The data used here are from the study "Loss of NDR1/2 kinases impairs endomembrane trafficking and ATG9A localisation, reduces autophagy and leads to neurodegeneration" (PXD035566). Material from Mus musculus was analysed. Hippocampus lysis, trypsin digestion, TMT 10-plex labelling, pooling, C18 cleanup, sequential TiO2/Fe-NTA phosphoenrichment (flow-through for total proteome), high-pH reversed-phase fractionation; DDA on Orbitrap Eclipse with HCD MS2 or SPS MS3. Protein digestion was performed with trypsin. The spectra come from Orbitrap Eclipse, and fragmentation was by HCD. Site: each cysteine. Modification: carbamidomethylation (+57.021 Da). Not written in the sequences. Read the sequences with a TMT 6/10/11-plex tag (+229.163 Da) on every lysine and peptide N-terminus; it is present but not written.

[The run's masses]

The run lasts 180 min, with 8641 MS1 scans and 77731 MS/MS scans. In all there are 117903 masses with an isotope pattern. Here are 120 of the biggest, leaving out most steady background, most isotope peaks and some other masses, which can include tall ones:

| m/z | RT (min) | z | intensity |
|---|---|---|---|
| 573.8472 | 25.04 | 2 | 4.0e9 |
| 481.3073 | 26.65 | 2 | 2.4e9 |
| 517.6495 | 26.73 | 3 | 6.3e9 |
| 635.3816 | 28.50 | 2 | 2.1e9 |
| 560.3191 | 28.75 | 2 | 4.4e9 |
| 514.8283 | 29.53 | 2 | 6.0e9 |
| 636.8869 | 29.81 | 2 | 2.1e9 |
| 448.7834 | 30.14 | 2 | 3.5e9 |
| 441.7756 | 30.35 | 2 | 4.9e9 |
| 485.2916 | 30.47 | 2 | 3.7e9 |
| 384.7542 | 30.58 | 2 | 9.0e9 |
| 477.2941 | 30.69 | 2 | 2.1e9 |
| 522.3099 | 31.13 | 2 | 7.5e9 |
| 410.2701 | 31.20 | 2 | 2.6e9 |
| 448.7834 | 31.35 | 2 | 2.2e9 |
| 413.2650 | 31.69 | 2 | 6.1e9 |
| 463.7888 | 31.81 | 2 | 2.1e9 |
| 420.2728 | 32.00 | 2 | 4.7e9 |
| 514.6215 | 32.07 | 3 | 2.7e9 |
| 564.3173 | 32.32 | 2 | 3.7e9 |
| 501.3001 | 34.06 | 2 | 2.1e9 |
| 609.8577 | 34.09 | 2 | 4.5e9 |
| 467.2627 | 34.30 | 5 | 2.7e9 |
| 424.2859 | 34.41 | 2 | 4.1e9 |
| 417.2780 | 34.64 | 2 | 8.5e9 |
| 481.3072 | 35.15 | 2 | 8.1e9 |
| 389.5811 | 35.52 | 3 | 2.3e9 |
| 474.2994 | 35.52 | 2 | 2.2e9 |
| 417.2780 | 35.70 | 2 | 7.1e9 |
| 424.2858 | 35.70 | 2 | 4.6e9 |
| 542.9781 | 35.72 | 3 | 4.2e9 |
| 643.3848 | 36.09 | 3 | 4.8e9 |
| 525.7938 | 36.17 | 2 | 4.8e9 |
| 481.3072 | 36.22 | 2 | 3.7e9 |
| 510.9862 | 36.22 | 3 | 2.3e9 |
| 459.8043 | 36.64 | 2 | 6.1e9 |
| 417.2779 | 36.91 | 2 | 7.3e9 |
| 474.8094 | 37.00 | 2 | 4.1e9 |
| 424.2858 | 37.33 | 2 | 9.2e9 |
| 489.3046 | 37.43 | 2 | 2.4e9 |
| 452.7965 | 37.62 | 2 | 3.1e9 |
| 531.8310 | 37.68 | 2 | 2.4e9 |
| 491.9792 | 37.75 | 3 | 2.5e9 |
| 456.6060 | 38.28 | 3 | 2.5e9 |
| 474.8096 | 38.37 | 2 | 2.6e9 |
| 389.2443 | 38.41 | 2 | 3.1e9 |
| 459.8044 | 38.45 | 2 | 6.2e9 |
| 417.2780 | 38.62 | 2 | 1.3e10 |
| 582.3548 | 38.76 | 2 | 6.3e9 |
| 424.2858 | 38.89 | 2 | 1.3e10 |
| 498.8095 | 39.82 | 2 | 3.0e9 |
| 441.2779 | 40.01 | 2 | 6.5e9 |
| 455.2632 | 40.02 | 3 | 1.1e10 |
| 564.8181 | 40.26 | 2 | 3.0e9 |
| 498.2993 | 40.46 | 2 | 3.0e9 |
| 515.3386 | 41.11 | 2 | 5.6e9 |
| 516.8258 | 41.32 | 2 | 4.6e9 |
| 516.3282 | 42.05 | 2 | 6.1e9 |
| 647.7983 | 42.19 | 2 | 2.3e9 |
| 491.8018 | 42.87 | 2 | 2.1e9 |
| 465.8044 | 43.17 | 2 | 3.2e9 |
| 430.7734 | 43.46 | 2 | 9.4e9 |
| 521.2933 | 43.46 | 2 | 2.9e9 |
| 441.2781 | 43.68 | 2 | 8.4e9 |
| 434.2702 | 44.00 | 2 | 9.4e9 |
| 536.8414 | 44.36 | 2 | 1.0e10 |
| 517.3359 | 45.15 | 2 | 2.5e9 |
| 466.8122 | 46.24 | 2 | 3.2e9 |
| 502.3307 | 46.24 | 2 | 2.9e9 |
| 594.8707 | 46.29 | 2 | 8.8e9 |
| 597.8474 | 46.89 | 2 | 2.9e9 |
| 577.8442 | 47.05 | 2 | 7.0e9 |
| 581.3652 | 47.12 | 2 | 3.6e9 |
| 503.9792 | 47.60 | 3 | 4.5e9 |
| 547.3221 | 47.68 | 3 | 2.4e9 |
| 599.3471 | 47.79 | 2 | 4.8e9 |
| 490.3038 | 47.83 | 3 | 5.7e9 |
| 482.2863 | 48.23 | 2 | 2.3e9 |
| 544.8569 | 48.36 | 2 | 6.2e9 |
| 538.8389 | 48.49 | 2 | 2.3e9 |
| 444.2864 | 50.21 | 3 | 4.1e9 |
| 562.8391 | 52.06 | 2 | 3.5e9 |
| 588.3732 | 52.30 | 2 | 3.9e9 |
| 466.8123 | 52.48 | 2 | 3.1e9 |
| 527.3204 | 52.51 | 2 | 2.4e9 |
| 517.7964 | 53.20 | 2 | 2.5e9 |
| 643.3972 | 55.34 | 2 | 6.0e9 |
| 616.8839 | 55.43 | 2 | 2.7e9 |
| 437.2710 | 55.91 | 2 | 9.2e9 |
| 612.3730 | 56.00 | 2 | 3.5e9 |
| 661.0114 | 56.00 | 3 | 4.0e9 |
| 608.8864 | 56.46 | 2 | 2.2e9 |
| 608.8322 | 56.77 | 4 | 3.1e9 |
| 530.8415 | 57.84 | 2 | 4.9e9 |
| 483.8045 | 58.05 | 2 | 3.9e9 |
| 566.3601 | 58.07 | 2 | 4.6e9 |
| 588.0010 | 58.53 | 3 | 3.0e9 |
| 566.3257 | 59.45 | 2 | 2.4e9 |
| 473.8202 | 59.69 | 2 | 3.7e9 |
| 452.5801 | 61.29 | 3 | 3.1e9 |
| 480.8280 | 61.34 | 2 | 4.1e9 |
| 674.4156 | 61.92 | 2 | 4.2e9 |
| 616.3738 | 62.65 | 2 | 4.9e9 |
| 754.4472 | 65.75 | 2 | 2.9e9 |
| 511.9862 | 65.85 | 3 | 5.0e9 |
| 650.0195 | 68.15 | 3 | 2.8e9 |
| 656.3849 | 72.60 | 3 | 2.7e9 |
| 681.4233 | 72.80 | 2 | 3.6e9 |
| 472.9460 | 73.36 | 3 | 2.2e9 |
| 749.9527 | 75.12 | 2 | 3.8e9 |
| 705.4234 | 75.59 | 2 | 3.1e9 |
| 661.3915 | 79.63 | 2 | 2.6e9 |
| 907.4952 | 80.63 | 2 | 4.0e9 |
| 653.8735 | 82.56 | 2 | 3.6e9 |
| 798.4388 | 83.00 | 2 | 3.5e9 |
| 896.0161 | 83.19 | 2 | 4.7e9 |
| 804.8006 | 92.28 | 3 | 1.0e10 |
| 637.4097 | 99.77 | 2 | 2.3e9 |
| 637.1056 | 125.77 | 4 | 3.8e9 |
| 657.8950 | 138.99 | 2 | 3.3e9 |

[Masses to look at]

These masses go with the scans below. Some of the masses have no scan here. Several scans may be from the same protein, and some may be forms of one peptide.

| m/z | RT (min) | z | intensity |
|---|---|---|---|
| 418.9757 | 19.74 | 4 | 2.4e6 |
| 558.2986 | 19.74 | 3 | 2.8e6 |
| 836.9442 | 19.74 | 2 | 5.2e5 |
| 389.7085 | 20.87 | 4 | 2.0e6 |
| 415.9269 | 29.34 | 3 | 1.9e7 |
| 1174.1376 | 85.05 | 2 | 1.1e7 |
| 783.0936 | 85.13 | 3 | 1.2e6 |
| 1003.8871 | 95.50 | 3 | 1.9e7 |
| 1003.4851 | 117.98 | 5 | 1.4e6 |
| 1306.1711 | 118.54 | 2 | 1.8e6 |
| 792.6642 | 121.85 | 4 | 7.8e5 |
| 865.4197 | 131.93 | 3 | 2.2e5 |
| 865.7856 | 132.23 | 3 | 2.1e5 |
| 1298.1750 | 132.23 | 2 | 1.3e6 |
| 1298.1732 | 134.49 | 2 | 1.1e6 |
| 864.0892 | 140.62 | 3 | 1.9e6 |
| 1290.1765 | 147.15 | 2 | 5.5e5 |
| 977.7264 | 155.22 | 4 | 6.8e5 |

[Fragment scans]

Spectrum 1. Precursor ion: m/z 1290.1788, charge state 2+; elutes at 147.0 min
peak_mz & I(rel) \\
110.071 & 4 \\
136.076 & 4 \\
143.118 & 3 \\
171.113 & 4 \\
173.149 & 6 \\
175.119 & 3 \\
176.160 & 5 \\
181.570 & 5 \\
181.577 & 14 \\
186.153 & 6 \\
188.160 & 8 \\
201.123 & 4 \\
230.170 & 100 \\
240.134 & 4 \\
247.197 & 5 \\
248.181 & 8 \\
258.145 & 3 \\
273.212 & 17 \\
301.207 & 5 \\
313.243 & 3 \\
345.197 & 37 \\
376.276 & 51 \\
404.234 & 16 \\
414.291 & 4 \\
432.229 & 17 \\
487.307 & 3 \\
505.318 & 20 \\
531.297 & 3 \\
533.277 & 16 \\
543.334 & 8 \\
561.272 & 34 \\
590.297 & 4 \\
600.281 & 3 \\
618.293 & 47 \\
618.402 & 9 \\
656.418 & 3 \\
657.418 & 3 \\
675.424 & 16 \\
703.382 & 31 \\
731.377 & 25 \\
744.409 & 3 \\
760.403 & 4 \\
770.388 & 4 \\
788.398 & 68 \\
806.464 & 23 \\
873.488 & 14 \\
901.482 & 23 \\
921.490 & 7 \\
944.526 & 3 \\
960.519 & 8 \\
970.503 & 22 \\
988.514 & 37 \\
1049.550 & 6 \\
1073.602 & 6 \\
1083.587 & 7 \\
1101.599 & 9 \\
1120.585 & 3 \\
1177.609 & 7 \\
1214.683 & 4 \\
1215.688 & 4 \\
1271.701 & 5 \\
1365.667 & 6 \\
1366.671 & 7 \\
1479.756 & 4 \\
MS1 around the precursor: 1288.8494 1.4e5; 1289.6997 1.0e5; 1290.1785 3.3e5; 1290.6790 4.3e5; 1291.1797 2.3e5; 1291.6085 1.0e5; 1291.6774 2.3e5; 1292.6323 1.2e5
Peak labels: 376.28 (y1 +K); 505.32 (y2 +E); 618.40 (y3 +L); 675.42 (y4 +G); 806.46 (y5 +M); 921.49 (y6 +D); 1049.55 (y8 +GA); 1120.59 (y9 +A); 1177.61 (y10 +G); 1365.67 (y12 +GM); 345.20 (b1 +D); 432.23 (b2 +S); 561.27 (b3 +E); 618.29 (b4 +G); 731.38 (b5 +L); 788.40 (b6 +G); 901.48 (b7 +I); 988.51 (b8 +S); 1101.60 (b9 +I); 1214.68 (b10 +I); 1271.70 (b11 +G); 487.31 (y2-H2O); 657.42 (y4-H2O); 600.28 (b4-H2O); 770.39 (b6-H2O); 970.50 (b8-H2O); 1083.59 (b9-H2O); 404.23 (a2); 533.28 (a3); 590.30 (a4); 703.38 (a5); 760.40 (a6); 873.49 (a7); 960.52 (a8); 1073.60 (a9); 143.12 (int GL-CO); 171.11 (int GL); 201.12 (int IS); 240.13 (int GIS-H2O); 258.15 (int GIS); 230.17 (whole tag); 1215.69 (b10+i); 1366.67 (y12+i)
Ranking:
  DSEGLGISIIGMGAGADMGLEK (0.99)
From: Neurabin-2 (Ppp1r9b, Q6R891)

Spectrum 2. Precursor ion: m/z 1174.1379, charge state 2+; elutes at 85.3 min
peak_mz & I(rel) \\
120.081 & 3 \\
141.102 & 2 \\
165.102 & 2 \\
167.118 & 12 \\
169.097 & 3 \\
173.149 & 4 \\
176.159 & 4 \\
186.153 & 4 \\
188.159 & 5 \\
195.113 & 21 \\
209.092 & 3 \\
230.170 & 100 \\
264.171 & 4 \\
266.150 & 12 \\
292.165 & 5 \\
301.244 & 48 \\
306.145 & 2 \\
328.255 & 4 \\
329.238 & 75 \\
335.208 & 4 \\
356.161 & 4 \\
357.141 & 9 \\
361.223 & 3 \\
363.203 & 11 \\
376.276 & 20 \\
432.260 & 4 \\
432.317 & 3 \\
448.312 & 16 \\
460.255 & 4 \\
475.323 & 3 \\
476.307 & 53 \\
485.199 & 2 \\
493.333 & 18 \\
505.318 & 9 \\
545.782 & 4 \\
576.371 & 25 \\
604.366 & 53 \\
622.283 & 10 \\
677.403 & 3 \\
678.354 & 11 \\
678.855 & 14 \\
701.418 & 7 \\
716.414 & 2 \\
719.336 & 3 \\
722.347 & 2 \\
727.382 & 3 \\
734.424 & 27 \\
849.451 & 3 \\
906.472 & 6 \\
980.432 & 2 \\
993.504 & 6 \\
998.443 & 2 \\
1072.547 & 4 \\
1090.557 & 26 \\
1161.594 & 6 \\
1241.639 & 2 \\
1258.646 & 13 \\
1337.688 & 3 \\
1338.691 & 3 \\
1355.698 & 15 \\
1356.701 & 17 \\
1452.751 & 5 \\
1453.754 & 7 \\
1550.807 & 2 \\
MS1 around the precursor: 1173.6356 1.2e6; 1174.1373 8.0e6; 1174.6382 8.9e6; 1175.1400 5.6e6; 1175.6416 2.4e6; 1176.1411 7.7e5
Peak labels: 376.28 (y1 +K); 505.32 (y2 +E); 677.40 (y4 +AT); 734.42 (y5 +G); 849.45 (y6 +D); 906.47 (y7 +G); 993.50 (y8 +S); 1090.56 (y9 +P); 545.78 (y9^2); 1161.59 (y10 +A); 1258.65 (y11 +P); 1355.70 (y12 +P); 678.35 (y12^2); 1452.75 (y13 +P); 329.24 (b1 +V); 476.31 (b2 +F); 604.37 (b3 +Q); 701.42 (b4 +P); 716.41 (y5-H2O); 1072.55 (y9-H2O); 1337.69 (y12-H2O); 301.24 (a1); 448.31 (a2); 576.37 (a3); 141.10 (int PA-CO); 167.12 (int PP-CO); 169.10 (int PA); 195.11 (int PP); 266.15 (int PPA); 292.17 (int PPP); 357.14 (int PSGD); 363.20 (int PPPA); 460.26 (int PPPPA); 485.20 (int PSGDGA); 120.08 (Imm-F); 230.17 (whole tag); 678.86 (y12^2+i); 1338.69 (y12-H2O+i); 1356.70 (y12+i); 1453.75 (y13+i)
Ranking:
  VFQPPPPPPAPSGDGATEK (0.99)
From: Neurabin-2 (Ppp1r9b, Q6R891)

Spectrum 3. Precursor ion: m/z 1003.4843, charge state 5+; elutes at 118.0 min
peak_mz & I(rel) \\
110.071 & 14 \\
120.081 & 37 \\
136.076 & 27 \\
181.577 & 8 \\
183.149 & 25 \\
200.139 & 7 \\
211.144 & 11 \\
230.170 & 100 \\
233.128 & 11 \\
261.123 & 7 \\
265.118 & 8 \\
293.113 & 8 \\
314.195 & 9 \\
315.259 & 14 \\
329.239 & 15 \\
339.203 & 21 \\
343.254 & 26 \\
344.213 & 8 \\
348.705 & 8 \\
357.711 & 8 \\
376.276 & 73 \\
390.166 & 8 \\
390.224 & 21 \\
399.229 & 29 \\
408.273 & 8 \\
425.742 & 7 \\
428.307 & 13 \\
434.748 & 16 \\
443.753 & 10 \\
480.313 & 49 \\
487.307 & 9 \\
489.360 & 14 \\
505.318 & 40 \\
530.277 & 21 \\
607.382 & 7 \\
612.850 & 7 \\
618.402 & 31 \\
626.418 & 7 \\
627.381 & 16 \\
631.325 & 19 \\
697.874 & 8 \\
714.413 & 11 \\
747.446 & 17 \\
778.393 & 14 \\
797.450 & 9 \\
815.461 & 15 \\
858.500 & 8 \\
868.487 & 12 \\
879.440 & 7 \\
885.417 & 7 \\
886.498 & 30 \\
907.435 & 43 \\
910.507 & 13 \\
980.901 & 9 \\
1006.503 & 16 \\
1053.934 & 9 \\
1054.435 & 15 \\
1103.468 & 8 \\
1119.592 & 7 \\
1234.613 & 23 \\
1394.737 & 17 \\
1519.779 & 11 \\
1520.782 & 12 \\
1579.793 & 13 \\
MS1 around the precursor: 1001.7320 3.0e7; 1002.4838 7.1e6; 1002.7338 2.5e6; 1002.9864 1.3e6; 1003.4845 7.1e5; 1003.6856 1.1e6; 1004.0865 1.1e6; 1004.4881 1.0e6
Peak labels: 376.28 (y1 +K); 505.32 (y2 +E); 618.40 (y3 +L); 747.45 (y4 +E); 910.51 (y5 +Y); 343.25 (b1 +I); 480.31 (b2 +H); 627.38 (b3 +F); 314.20 (b3^2); 714.41 (b4 +S); 357.71 (b4^2); 815.46 (b5 +T); 886.50 (b6 +A); 443.75 (b6^2); 612.85 (b9^2 +PIQ); 487.31 (y2-H2O); 1519.78 (y12-CH4SO); 348.71 (b4-H2O^2); 797.45 (b5-H2O); 399.23 (b5-H2O^2); 868.49 (b6-H2O); 434.75 (b6-H2O^2); 315.26 (a1); 858.50 (a6); 183.15 (int PI-CO); 211.14 (int PI); 265.12 (int TY); 293.11 (int EY); 339.20 (int PIQ); 110.07 (Imm-H); 120.08 (Imm-F); 136.08 (Imm-Y); 230.17 (whole tag); 1520.78 (y12-CH4SO+i)
Ranking:
  IHFSTAPIQVFSTYSNEDYDRRNEDVDPM[+15.9949]AASAEYELEK via the M+1 peak (0.85)
From: Neurabin-2 (Ppp1r9b, Q6R891)

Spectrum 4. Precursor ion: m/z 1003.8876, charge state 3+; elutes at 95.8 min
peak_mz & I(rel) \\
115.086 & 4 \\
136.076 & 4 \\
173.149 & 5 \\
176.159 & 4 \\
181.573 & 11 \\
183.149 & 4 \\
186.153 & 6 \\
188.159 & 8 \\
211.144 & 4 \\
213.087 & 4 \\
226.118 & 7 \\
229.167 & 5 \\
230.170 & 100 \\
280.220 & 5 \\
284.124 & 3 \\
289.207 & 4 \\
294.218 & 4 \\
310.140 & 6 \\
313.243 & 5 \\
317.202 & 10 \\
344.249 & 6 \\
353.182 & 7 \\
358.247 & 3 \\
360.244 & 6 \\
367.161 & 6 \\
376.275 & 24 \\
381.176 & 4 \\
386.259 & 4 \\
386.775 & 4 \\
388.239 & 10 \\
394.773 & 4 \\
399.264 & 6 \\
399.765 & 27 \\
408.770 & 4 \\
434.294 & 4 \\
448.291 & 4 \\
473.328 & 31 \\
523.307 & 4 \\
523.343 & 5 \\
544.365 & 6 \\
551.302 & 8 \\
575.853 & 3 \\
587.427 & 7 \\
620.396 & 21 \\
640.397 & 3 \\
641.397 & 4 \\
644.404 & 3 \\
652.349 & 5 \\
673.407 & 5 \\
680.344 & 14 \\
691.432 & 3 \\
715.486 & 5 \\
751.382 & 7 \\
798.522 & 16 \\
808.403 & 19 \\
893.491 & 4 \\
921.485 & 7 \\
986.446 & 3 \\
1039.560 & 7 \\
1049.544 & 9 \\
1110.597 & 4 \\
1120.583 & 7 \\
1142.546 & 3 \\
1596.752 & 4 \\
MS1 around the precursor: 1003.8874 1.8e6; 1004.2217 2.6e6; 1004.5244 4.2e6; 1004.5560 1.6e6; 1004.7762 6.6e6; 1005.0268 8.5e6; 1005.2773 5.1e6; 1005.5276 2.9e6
Peak labels: 376.28 (y1 +K); 473.33 (y2 +P); 544.37 (y3 +A); 673.41 (y4 +E); 1039.56 (y8); 1110.60 (y9 +A); 317.20 (b1 +S); 388.24 (b2 +A); 551.30 (b3 +Y); 680.34 (b4 +E); 751.38 (b5 +A); 808.40 (b6 +G); 921.49 (b7 +I); 1049.54 (b8 +Q); 1120.58 (b9 +A); 289.21 (a1); 360.24 (a2); 523.31 (a3); 652.35 (a4); 893.49 (a7); 226.12 (int APG); 284.12 (int PDA); 310.14 (int PPD); 367.16 (int PGPD); 381.18 (int PPDA); 136.08 (Imm-Y); 230.17 (whole tag)
Ranking:
  SAYEAGIQALKPPDAPGPDEAPK (0.99)
From: Neurabin-2 (Ppp1r9b, Q6R891)

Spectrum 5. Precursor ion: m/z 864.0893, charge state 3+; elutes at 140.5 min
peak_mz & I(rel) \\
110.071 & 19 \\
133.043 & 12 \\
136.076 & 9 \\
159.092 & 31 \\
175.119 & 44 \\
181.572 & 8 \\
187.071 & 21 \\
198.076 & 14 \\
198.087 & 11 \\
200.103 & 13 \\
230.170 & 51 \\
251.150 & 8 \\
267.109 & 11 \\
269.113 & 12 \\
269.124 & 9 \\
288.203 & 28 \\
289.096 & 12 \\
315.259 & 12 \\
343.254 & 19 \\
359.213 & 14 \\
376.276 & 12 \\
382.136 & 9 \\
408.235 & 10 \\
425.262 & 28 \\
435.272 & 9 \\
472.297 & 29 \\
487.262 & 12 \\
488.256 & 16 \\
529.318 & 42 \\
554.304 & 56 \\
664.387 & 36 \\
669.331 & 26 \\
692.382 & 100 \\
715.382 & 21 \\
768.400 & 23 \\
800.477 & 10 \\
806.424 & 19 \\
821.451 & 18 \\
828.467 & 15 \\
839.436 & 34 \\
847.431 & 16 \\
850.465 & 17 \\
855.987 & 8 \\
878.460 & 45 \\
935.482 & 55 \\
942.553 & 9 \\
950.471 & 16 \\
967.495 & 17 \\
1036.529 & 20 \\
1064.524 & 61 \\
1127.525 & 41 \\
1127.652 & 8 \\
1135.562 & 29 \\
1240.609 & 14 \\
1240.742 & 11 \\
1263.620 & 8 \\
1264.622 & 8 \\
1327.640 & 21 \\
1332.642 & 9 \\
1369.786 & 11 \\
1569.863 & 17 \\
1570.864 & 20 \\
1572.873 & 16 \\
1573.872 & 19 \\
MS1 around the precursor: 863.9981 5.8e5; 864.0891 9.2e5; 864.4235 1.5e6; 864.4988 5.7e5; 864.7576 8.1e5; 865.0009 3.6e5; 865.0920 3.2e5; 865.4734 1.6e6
Peak labels: 175.12 (y1 +R); 288.20 (y2 +L); 425.26 (y3 +H); 554.30 (y4 +E); 669.33 (y5 +D); 768.40 (y6 +V); 839.44 (y7 +A); 967.50 (y8 +Q); 1127.53 (y9 +C); 1240.61 (y10 +L); 1327.64 (y11 +S); 343.25 (b1 +L); 472.30 (b2 +E); 529.32 (b3 +G); 692.38 (b4 +Y); 878.46 (b5 +W); 935.48 (b6 +G); 1064.52 (b7 +E); 1135.56 (b8 +A); 1263.62 (b9 +Q); 408.24 (y3-NH3); 950.47 (y8-NH3); 1332.64 (b10-H2O); 315.26 (a1); 664.39 (a4); 850.47 (a5); 1036.53 (a7); 187.07 (int EG); 200.10 (int AQ); 251.15 (int HL); 267.11 (int EH); 289.10 (int CQ); 382.14 (int DEH); 110.07 (Imm-H); 133.04 (Imm-C(cam)); 136.08 (Imm-Y); 159.09 (Imm-W); 230.17 (whole tag); 1264.62 (b9+i)
Ranking:
  LEGYWGEAQSLCQAVDEHLR (0.99)
From: Neurabin-2 (Ppp1r9b, Q6R891)

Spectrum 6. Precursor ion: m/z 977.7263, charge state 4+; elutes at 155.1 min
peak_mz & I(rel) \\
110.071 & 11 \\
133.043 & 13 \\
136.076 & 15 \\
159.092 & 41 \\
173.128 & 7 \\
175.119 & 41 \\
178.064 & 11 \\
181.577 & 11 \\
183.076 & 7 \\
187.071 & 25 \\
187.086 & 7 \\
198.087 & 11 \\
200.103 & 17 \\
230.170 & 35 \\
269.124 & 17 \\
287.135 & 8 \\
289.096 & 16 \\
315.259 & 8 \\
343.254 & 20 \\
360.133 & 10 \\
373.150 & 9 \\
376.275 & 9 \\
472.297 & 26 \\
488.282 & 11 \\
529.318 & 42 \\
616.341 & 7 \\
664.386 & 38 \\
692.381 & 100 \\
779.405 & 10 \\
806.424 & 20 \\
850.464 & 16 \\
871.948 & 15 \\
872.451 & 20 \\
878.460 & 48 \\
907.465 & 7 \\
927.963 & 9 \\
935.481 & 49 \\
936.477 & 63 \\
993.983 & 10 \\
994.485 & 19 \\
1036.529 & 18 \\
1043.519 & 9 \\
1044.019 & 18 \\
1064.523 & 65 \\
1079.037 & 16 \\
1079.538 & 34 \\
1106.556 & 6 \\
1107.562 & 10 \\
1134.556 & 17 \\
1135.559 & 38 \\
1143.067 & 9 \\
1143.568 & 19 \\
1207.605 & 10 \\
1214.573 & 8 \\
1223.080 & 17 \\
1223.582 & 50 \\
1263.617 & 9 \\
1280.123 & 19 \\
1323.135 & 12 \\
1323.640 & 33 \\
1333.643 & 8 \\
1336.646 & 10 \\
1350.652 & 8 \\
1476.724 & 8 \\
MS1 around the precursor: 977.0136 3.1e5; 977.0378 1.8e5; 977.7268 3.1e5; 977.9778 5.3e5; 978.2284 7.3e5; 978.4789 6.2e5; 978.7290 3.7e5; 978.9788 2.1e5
Relative to scan 5, this peptide measures about 1317.63 Da heavier. The peaks in common include scan 5's b3, b4, b5, b6, b7, b8, b9 and y1.
Peak labels: 175.12 (y1 +R); 488.28 (y4 +ALE); 616.34 (y5 +Q); 779.41 (y6 +Y); 907.47 (y7 +Q); 1106.56 (y9 +QA); 1207.61 (y10 +T); 1336.65 (y11 +E); 871.95 (y14^2 +HLR); 936.48 (y15^2 +E); 993.98 (y16^2 +D); 1043.52 (y17^2 +V); 1079.04 (y18^2 +A); 1143.07 (y19^2 +Q); 1223.08 (y20^2 +C); 1323.14 (y22^2 +SL); 343.25 (b1 +L); 472.30 (b2 +E); 529.32 (b3 +G); 692.38 (b4 +Y); 878.46 (b5 +W); 935.48 (b6 +G); 1064.52 (b7 +E); 1135.56 (b8 +A); 1263.62 (b9 +Q); 1350.65 (b10 +S); 287.14 (y2-NH3); 927.96 (y15-NH3^2); 1134.56 (y19-NH3^2); 1214.57 (y20-NH3^2); 315.26 (a1); 664.39 (a4); 850.46 (a5); 1036.53 (a7); 1107.56 (a8); 187.07 (int EG); 200.10 (int AQ); 289.10 (int CQ); 360.13 (int CQA); 373.15 (int WGE); 110.07 (Imm-H); 133.04 (Imm-C(cam)); 136.08 (Imm-Y); 159.09 (Imm-W); 230.17 (whole tag); 872.45 (y14^2+i); 994.49 (y16^2+i); 1044.02 (y17^2+i); 1079.54 (y18^2+i); 1143.57 (y19^2+i); 1323.64 (y22^2+i)
Ranking:
  LEGYWGEAQSLCQAVDEHLRETQAQYQALER (0.99)
From: Neurabin-2 (Ppp1r9b, Q6R891)

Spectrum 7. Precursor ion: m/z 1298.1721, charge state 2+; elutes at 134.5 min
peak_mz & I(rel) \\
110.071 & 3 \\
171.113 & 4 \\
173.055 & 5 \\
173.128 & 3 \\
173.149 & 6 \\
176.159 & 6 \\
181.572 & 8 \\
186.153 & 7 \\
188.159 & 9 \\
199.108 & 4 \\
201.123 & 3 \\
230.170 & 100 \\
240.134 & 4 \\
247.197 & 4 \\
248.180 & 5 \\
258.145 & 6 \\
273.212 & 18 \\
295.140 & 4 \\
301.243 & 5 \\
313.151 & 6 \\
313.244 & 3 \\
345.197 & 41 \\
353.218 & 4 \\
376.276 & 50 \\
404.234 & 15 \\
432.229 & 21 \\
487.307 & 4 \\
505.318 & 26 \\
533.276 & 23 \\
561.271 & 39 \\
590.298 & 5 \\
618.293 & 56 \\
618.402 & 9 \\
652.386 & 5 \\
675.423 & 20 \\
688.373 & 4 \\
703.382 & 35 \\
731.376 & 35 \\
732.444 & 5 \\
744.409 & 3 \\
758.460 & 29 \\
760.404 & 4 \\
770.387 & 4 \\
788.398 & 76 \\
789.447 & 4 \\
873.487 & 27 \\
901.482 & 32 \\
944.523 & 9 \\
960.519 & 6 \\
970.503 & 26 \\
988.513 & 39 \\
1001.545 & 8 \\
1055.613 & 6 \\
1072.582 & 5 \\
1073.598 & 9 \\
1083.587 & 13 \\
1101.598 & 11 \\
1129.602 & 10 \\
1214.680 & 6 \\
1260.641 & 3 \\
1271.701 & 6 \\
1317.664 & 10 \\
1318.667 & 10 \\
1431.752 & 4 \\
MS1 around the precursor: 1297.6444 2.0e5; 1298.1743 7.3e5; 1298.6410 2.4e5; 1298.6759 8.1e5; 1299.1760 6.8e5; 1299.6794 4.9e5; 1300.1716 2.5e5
Relative to scan 1, this peptide measures about 15.99 Da heavier. The peaks in common include that scan's b8, b9, b10, b11, y1, y2, y3 and y4.
Peak labels: 376.28 (y1 +K); 505.32 (y2 +E); 618.40 (y3 +L); 675.42 (y4 +G); 345.20 (b1 +D); 432.23 (b2 +S); 561.27 (b3 +E); 618.29 (b4 +G); 731.38 (b5 +L); 788.40 (b6 +G); 901.48 (b7 +I); 988.51 (b8 +S); 1101.60 (b9 +I); 1214.68 (b10 +I); 1271.70 (b11 +G); 487.31 (y2-H2O); 1260.64 (y11-CH4SO); 1317.66 (y12-CH4SO); 770.39 (b6-H2O); 970.50 (b8-H2O); 1083.59 (b9-H2O); 404.23 (a2); 533.28 (a3); 590.30 (a4); 703.38 (a5); 760.40 (a6); 873.49 (a7); 960.52 (a8); 1073.60 (a9); 171.11 (int GL); 173.13 (int IS-CO); 201.12 (int IS); 240.13 (int GIS-H2O); 258.15 (int GIS); 230.17 (whole tag); 1318.67 (y12-CH4SO+i)
Ranking:
  DSEGLGISIIGM[+15.9949]GAGADMGLEK (0.75)
  DSEGLGISIIGMGAGADM[+15.9949]GLEK (0.20)
From: Neurabin-2 (Ppp1r9b, Q6R891)

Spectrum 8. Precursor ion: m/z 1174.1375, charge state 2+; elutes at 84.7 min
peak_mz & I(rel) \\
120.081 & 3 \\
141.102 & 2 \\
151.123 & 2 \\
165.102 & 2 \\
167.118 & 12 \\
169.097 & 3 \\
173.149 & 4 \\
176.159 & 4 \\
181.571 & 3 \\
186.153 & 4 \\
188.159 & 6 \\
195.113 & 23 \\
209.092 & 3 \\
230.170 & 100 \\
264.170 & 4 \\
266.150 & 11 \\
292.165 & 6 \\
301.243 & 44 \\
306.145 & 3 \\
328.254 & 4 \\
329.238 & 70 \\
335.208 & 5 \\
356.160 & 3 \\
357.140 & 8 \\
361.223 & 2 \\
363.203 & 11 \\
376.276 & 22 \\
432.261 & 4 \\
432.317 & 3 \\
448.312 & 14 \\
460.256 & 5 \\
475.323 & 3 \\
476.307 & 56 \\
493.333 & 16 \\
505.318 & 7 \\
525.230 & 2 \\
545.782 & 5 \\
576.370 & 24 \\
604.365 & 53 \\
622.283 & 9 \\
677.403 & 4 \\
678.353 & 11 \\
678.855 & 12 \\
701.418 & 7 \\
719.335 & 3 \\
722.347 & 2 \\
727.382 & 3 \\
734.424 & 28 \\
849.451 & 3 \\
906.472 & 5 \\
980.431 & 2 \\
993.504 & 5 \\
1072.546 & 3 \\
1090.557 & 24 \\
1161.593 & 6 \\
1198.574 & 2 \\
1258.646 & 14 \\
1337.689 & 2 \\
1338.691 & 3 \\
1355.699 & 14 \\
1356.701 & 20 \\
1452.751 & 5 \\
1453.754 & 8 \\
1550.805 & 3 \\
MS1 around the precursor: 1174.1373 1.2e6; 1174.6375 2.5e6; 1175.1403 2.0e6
The same precursor as scan 2. Recurring here: scan 2's y8, y9, y9^2, y10, y11, y12, y12^2 and y13.
Peak labels: 376.28 (y1 +K); 505.32 (y2 +E); 677.40 (y4 +AT); 734.42 (y5 +G); 849.45 (y6 +D); 906.47 (y7 +G); 993.50 (y8 +S); 1090.56 (y9 +P); 545.78 (y9^2); 1161.59 (y10 +A); 1258.65 (y11 +P); 1355.70 (y12 +P); 678.35 (y12^2); 1452.75 (y13 +P); 329.24 (b1 +V); 476.31 (b2 +F); 604.37 (b3 +Q); 701.42 (b4 +P); 1072.55 (y9-H2O); 1337.69 (y12-H2O); 301.24 (a1); 448.31 (a2); 576.37 (a3); 141.10 (int PA-CO); 167.12 (int PP-CO); 169.10 (int PA); 195.11 (int PP); 266.15 (int PPA); 292.17 (int PPP); 357.14 (int PSGD); 363.20 (int PPPA); 460.26 (int PPPPA); 525.23 (int PAPSGD); 120.08 (Imm-F); 230.17 (whole tag); 678.86 (y12^2+i); 1338.69 (y12-H2O+i); 1356.70 (y12+i); 1453.75 (y13+i)
Ranking:
  VFQPPPPPPAPSGDGATEK (0.99)
From: Neurabin-2 (Ppp1r9b, Q6R891)

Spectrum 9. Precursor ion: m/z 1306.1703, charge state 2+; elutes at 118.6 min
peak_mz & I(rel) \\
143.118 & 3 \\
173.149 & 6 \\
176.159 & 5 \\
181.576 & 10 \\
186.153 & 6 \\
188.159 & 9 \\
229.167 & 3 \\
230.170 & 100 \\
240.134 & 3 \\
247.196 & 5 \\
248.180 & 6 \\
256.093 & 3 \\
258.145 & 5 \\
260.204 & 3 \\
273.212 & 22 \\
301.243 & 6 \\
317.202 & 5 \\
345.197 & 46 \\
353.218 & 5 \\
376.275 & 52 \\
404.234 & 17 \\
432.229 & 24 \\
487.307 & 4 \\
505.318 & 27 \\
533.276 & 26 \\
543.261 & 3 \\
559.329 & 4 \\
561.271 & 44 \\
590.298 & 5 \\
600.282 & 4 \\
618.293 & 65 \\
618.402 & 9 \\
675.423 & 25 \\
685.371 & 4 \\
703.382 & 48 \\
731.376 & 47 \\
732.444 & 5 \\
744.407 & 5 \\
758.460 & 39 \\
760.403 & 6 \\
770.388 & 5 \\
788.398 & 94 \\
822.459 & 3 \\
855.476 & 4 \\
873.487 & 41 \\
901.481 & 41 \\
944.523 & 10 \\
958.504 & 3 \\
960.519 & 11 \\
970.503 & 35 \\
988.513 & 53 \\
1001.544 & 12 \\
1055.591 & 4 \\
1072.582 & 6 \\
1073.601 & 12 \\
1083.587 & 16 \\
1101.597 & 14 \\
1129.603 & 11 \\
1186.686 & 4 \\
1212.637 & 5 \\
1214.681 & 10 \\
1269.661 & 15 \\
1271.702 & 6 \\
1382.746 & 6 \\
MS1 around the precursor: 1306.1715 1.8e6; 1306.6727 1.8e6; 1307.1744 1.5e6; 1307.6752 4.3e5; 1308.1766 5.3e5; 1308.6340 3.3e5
Relative to scan 1, the neutral mass is about 31.98 Da heavier. Shared peaks include scan 1's b8, b9, b10, b11, y1, y2, y3 and y4.
Peak labels: 376.28 (y1 +K); 505.32 (y2 +E); 618.40 (y3 +L); 675.42 (y4 +G); 822.46 (y5 +M[+15.9949]); 345.20 (b1 +D); 432.23 (b2 +S); 561.27 (b3 +E); 618.29 (b4 +G); 731.38 (b5 +L); 788.40 (b6 +G); 901.48 (b7 +I); 988.51 (b8 +S); 1101.60 (b9 +I); 1214.68 (b10 +I); 1271.70 (b11 +G); 487.31 (y2-H2O); 758.46 (y5-CH4SO); 944.52 (y7-CH4SO); 1001.54 (y8-CH4SO); 1072.58 (y9-CH4SO); 1129.60 (y10-CH4SO); 543.26 (b3-H2O); 600.28 (b4-H2O); 770.39 (b6-H2O); 970.50 (b8-H2O); 1083.59 (b9-H2O); 317.20 (a1); 404.23 (a2); 533.28 (a3); 590.30 (a4); 703.38 (a5); 760.40 (a6); 873.49 (a7); 960.52 (a8); 1073.60 (a9); 1186.69 (a10); 240.13 (int GIS-H2O); 258.15 (int GIS); 230.17 (whole tag)
Ranking:
  DSEGLGISIIGM[+15.9949]GAGADM[+15.9949]GLEK (0.99)
From: Neurabin-2 (Ppp1r9b, Q6R891)

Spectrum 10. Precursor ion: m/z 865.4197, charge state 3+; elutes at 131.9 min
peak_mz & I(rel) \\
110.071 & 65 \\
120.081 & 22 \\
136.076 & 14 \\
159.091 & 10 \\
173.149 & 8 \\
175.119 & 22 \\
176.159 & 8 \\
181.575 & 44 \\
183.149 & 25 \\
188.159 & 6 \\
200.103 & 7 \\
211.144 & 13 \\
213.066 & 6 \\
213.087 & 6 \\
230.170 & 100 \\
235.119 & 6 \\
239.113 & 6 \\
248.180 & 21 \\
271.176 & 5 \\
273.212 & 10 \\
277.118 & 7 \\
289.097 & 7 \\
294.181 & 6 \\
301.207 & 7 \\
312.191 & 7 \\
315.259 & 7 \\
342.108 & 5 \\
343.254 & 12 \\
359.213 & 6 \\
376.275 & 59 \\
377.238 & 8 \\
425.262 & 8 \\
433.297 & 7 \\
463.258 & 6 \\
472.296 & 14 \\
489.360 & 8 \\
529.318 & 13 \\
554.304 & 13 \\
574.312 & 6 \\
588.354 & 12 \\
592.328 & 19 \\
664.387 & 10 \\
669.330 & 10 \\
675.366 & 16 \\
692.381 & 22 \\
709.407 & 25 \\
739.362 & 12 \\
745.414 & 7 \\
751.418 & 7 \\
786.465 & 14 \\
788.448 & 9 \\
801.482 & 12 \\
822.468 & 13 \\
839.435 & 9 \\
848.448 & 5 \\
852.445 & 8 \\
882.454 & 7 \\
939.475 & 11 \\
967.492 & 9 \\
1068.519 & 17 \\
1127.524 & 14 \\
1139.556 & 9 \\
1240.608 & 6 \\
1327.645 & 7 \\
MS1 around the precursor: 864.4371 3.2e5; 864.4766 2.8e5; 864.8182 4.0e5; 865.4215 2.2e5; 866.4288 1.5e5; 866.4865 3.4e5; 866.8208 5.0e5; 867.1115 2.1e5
Against scan 5, the neutral mass is about 3.99 Da heavier. The peaks in common include that scan's y3, y4, y5, y7, y8, y9, y10 and y11. Shifted by that mass: scan 5's b5 to 882.45, b6 to 939.48, b7 to 1068.52, b8 to 1139.56.
Peak labels: 175.12 (y1 +R); 425.26 (y3 +HL); 554.30 (y4 +E); 669.33 (y5 +D); 839.44 (y7 +AV); 967.49 (y8 +Q); 1127.52 (y9 +C); 1240.61 (y10 +L); 1327.65 (y11 +S); 343.25 (b1 +L); 472.30 (b2 +E); 529.32 (b3 +G); 692.38 (b4 +Y); 882.45 (b5 +W[+3.9949]); 939.48 (b6 +G); 1068.52 (b7 +E); 1139.56 (b8 +A); 271.18 (y2-NH3); 315.26 (a1); 664.39 (a4); 110.07 (Imm-H); 136.08 (Imm-Y); 159.09 (Imm-W); 230.17 (whole tag)
Ranking:
  LEGYW[+3.9949]GEAQSLCQAVDEHLR (0.90)
From: Neurabin-2 (Ppp1r9b, Q6R891)

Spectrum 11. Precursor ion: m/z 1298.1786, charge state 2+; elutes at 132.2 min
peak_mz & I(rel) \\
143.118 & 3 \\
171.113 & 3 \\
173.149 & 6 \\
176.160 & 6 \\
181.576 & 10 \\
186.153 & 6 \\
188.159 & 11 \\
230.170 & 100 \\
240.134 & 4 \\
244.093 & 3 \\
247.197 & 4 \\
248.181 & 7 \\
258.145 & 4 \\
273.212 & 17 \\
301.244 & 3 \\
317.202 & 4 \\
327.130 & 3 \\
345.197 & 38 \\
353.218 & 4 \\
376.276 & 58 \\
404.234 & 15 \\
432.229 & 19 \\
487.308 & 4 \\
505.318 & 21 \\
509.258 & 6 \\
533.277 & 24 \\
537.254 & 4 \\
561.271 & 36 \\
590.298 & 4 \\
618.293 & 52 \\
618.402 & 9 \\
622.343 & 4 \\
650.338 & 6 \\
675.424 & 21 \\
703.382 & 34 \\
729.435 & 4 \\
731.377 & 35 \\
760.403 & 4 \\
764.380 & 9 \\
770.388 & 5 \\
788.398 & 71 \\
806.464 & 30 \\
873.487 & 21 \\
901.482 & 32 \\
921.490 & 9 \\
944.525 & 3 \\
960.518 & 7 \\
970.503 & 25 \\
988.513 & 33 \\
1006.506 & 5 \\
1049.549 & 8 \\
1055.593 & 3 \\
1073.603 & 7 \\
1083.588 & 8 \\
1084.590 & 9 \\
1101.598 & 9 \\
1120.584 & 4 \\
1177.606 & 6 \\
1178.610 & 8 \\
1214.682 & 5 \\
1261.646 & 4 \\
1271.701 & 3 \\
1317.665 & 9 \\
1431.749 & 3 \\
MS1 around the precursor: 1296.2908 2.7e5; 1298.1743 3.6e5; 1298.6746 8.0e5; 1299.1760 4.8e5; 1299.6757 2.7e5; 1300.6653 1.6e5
Against scan 9, the neutral mass is about 15.98 Da lighter. The peaks in common include scan 9's b8, b9, b10, b11, y1, y2, y3 and y4. Shifted by that mass: scan 9's y5 to 806.46.
Peak labels: 376.28 (y1 +K); 505.32 (y2 +E); 618.40 (y3 +L); 675.42 (y4 +G); 806.46 (y5 +M); 921.49 (y6 +D); 1049.55 (y8 +GA); 1120.58 (y9 +A); 1177.61 (y10 +G); 345.20 (b1 +D); 432.23 (b2 +S); 561.27 (b3 +E); 618.29 (b4 +G); 731.38 (b5 +L); 788.40 (b6 +G); 901.48 (b7 +I); 988.51 (b8 +S); 1101.60 (b9 +I); 1214.68 (b10 +I); 1271.70 (b11 +G); 487.31 (y2-H2O); 1317.67 (y12-CH4SO); 770.39 (b6-H2O); 970.50 (b8-H2O); 1083.59 (b9-H2O); 317.20 (a1); 404.23 (a2); 533.28 (a3); 590.30 (a4); 703.38 (a5); 760.40 (a6); 873.49 (a7); 960.52 (a8); 1073.60 (a9); 143.12 (int GL-CO); 171.11 (int GL); 240.13 (int GIS-H2O); 244.09 (int GAD); 258.15 (int GIS); 230.17 (whole tag); 1084.59 (b9-H2O+i); 1178.61 (y10+i)
Ranking:
  DSEGLGISIIGM[+15.9949]GAGADMGLEK (0.99)
From: Neurabin-2 (Ppp1r9b, Q6R891)

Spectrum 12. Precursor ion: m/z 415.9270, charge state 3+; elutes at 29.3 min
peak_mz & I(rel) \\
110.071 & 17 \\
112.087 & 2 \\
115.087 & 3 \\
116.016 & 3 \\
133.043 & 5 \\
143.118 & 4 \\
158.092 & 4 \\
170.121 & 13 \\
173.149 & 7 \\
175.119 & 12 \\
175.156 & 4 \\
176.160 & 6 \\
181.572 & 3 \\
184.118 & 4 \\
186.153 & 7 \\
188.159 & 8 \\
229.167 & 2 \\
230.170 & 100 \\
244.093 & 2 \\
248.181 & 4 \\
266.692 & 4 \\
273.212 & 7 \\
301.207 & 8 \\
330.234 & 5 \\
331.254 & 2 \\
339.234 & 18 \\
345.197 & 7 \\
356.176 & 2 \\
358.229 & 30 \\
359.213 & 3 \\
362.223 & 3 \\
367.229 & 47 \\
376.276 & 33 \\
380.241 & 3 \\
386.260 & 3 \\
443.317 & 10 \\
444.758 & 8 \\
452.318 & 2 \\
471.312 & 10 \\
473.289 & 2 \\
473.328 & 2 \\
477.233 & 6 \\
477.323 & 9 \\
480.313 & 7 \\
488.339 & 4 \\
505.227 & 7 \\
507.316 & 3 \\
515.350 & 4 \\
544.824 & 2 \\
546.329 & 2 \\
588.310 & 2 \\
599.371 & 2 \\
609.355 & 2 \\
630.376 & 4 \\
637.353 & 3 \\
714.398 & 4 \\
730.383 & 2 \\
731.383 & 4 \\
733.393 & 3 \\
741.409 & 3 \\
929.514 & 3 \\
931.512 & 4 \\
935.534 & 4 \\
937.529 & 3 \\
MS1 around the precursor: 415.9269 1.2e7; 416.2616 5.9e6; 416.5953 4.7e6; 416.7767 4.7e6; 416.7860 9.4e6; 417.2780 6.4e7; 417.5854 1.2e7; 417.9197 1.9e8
Peak labels: 376.28 (y1 +K); 266.69 (y2^2 +R); 473.29 (y6^2); 301.21 (b1 +A); 358.23 (b2 +G); 471.31 (b3 +L); 599.37 (b4 +Q); 714.40 (b5 +D); 515.35 (y2-NH3); 630.38 (y3-NH3); 273.21 (a1); 330.23 (a2); 443.32 (a3); 112.09 (Imm-R-NH3); 230.17 (whole tag)
Ranking:
  AGLQDRK (0.98)
From: Neurabin-2 (Ppp1r9b, Q6R891)

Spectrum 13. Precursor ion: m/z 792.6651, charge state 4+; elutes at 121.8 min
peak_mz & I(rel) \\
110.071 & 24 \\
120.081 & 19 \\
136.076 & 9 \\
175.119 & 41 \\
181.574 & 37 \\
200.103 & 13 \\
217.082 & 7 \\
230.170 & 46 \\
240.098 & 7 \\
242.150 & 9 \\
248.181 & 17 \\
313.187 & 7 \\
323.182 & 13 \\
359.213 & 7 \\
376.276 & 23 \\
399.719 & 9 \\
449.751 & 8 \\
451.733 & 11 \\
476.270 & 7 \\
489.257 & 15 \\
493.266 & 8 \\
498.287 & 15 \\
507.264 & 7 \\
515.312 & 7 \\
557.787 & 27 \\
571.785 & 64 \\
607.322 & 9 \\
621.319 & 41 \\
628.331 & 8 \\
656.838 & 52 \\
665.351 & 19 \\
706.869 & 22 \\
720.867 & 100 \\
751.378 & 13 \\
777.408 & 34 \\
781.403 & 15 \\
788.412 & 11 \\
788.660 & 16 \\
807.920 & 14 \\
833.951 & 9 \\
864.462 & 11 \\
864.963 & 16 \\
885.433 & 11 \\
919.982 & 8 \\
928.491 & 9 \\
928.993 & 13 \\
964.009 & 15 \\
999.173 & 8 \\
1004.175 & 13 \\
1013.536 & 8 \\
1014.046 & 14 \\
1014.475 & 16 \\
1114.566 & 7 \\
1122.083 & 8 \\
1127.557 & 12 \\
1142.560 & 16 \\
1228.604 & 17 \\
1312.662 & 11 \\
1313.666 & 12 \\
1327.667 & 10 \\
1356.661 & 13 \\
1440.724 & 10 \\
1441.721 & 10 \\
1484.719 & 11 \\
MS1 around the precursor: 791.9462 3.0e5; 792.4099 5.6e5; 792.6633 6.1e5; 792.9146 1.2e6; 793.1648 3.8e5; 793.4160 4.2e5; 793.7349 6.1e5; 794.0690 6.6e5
Peak labels: 175.12 (y1 +R); 489.26 (y3 +WQ); 323.18 (y4^2 +R); 451.73 (y6^2 +QE); 751.38 (y11^2); 807.92 (y12^2 +I); 864.46 (y13^2 +L); 928.49 (y14^2 +Q); 964.01 (y15^2 +A); 359.21 (b1 +E); 515.31 (b2 +R); 399.72 (b5^2 +PGE); 507.26 (b7^2 +QS); 1142.56 (b8 +E); 571.79 (b8^2); 621.32 (b9^2 +V); 1312.66 (b10 +A); 656.84 (b10^2); 1440.72 (b11 +Q); 720.87 (b11^2); 777.41 (b12^2 +L); 833.95 (b13^2 +I); 628.33 (y4-NH3); 885.43 (y6-NH3); 1014.48 (y7-NH3); 1127.56 (y8-NH3); 1228.60 (y9-NH3); 1356.66 (y10-NH3); 1484.72 (y11-NH3); 919.98 (y14-NH3^2); 498.29 (b2-NH3); 781.40 (b5-NH3); 1114.57 (a8); 788.41 (parent-NH3^4); 200.10 (int AQ); 217.08 (int SE); 242.15 (int QL); 313.19 (int AQL); 230.17 (whole tag); 788.66 (parent-NH3^4+i); 864.96 (y13^2+i); 928.99 (y14^2+i); 1313.67 (b10+i); 1441.72 (b11+i)
Ranking:
  ERPGEQSEVAQLIQQTLEQERWQR (0.99)
From: Neurabin-2 (Ppp1r9b, Q6R891)

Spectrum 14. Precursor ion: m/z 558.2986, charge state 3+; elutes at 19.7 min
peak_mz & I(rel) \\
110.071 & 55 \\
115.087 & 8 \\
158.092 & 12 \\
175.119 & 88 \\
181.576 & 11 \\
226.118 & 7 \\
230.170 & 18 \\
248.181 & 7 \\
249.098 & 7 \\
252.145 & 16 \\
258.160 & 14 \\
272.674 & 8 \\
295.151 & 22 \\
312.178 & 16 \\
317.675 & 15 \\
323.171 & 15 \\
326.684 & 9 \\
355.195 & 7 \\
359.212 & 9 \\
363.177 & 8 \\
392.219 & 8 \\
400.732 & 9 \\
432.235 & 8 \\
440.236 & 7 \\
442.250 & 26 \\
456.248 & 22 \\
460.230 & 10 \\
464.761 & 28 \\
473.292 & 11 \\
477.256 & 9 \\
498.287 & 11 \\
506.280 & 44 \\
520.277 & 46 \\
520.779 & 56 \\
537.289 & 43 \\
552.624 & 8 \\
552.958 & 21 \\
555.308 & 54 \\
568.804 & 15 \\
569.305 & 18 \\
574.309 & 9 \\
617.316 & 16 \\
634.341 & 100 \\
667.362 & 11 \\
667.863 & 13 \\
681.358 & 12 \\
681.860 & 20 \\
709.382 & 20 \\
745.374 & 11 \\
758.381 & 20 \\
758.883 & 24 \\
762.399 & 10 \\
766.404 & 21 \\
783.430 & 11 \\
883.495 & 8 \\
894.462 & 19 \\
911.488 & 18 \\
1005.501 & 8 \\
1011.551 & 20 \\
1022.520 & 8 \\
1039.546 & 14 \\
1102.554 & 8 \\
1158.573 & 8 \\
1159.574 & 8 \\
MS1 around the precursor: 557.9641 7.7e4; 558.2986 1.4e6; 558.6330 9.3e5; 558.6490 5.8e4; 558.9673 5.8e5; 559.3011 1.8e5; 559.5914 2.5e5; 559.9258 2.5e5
Peak labels: 175.12 (y1 +R); 312.18 (y2 +H); 440.24 (y3 +Q); 537.29 (y4 +P); 634.34 (y5 +P); 317.68 (y5^2); 762.40 (y6 +Q); 1158.57 (y11); 359.21 (b1 +E); 258.16 (b2^2 +R); 783.43 (b6); 392.22 (b6^2); 911.49 (b7 +Q); 456.25 (b7^2); 1039.55 (b8 +Q); 520.28 (b8^2); 568.80 (b9^2 +P); 681.36 (b11^2 +PQ); 158.09 (y1-NH3); 295.15 (y2-NH3); 617.32 (y5-NH3); 745.37 (y6-NH3); 498.29 (b2-NH3); 555.31 (b3-NH3); 326.68 (b4-NH3^2); 709.38 (b5-NH3); 355.20 (b5-NH3^2); 766.40 (b6-NH3); 894.46 (b7-NH3); 1022.52 (b8-NH3); 883.50 (a7); 1011.55 (a8); 552.62 (parent-NH3^3); 226.12 (int QP); 323.17 (int QPP); 363.18 (int PQH); 460.23 (int PPQH); 110.07 (Imm-H); 230.17 (whole tag); 520.78 (b8^2+i); 569.31 (b9^2+i); 681.86 (b11^2+i); 1159.57 (y11+i)
Ranking:
  ERGPGGQQPPQHR (0.99)
From: Neurabin-2 (Ppp1r9b, Q6R891)

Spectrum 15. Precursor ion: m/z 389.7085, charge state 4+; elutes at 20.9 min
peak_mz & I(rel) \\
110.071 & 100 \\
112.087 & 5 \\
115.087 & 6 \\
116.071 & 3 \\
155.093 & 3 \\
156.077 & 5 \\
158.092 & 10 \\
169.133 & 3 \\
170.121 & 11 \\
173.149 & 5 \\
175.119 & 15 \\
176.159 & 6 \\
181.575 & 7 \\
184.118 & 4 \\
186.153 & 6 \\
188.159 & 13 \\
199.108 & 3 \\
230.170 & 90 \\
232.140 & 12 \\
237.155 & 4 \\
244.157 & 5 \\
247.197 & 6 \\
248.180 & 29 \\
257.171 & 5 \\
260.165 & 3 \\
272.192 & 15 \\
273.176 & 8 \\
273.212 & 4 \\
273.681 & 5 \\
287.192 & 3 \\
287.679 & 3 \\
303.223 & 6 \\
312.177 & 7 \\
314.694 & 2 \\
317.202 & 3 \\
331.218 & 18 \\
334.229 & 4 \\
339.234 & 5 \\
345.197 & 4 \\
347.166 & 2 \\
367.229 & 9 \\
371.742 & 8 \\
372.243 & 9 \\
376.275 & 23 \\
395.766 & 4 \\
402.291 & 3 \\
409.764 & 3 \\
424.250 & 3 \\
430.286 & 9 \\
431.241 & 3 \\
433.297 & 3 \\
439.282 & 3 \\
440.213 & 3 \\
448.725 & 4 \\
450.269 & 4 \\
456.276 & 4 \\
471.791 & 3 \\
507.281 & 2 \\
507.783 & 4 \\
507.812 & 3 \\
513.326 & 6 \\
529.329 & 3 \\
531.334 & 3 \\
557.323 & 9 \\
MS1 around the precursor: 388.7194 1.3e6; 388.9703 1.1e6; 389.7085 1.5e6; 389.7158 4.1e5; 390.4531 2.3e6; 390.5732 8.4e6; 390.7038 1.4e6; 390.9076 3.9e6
Peak labels: 175.12 (y1 +R); 232.14 (y2 +G); 347.17 (y3 +D); 448.73 (y9^2); 331.22 (b1 +T); 430.29 (b2 +V); 531.33 (b3 +T); 158.09 (y1-NH3); 440.21 (y9-NH3^2); 513.33 (b3-H2O); 303.22 (a1); 402.29 (a2); 110.07 (Imm-H); 112.09 (Imm-R-NH3); 230.17 (whole tag)
Ranking:
  TVTEGGAAHRDGR (0.99)
From: Neurabin-2 (Ppp1r9b, Q6R891)

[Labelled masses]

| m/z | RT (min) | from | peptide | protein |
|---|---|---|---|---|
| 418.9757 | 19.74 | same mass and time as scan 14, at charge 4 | ERGPGGQQPPQHR | Ppp1r9b |
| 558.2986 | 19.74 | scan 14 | ERGPGGQQPPQHR | Ppp1r9b |
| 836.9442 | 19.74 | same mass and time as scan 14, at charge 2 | ERGPGGQQPPQHR | Ppp1r9b |
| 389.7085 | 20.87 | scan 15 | TVTEGGAAHRDGR | Ppp1r9b |
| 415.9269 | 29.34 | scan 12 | AGLQDRK | Ppp1r9b |
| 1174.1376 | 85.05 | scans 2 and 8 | VFQPPPPPPAPSGDGATEK | Ppp1r9b |
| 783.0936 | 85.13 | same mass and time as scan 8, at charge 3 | VFQPPPPPPAPSGDGATEK | Ppp1r9b |
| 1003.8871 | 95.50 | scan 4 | SAYEAGIQALKPPDAPGPDEAPK | Ppp1r9b |
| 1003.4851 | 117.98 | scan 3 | IHFSTAPIQVFSTYSNEDYDRRNEDVDPM[+15.9949]AASAEYELEK via the M+1 peak | Ppp1r9b |
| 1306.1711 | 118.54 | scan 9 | DSEGLGISIIGM[+15.9949]GAGADM[+15.9949]GLEK | Ppp1r9b |
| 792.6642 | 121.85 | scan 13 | ERPGEQSEVAQLIQQTLEQERWQR | Ppp1r9b |
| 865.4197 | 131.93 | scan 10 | LEGYW[+3.9949]GEAQSLCQAVDEHLR | Ppp1r9b |
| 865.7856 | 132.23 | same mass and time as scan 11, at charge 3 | DSEGLGISIIGM[+15.9949]GAGADMGLEK | Ppp1r9b |
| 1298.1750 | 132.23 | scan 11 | DSEGLGISIIGM[+15.9949]GAGADMGLEK | Ppp1r9b |
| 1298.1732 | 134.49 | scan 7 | DSEGLGISIIGM[+15.9949]GAGADMGLEK (site uncertain) | Ppp1r9b |
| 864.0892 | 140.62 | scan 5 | LEGYWGEAQSLCQAVDEHLR | Ppp1r9b |
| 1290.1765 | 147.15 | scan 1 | DSEGLGISIIGMGAGADMGLEK | Ppp1r9b |
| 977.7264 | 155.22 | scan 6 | LEGYWGEAQSLCQAVDEHLRETQAQYQALER | Ppp1r9b |

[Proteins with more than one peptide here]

- Scans 1, 2, 3, 4, 5, 6, 7, 8, 9, 10, 11, 12, 13, 14 and 15: 10 peptides of Neurabin-2 (Ppp1r9b, Q6R891). These scans cover residues 21-43, 176-182, 250-281, 449-487, 502-523, 530-542, 583-606 and 723-753 of its 817 residues.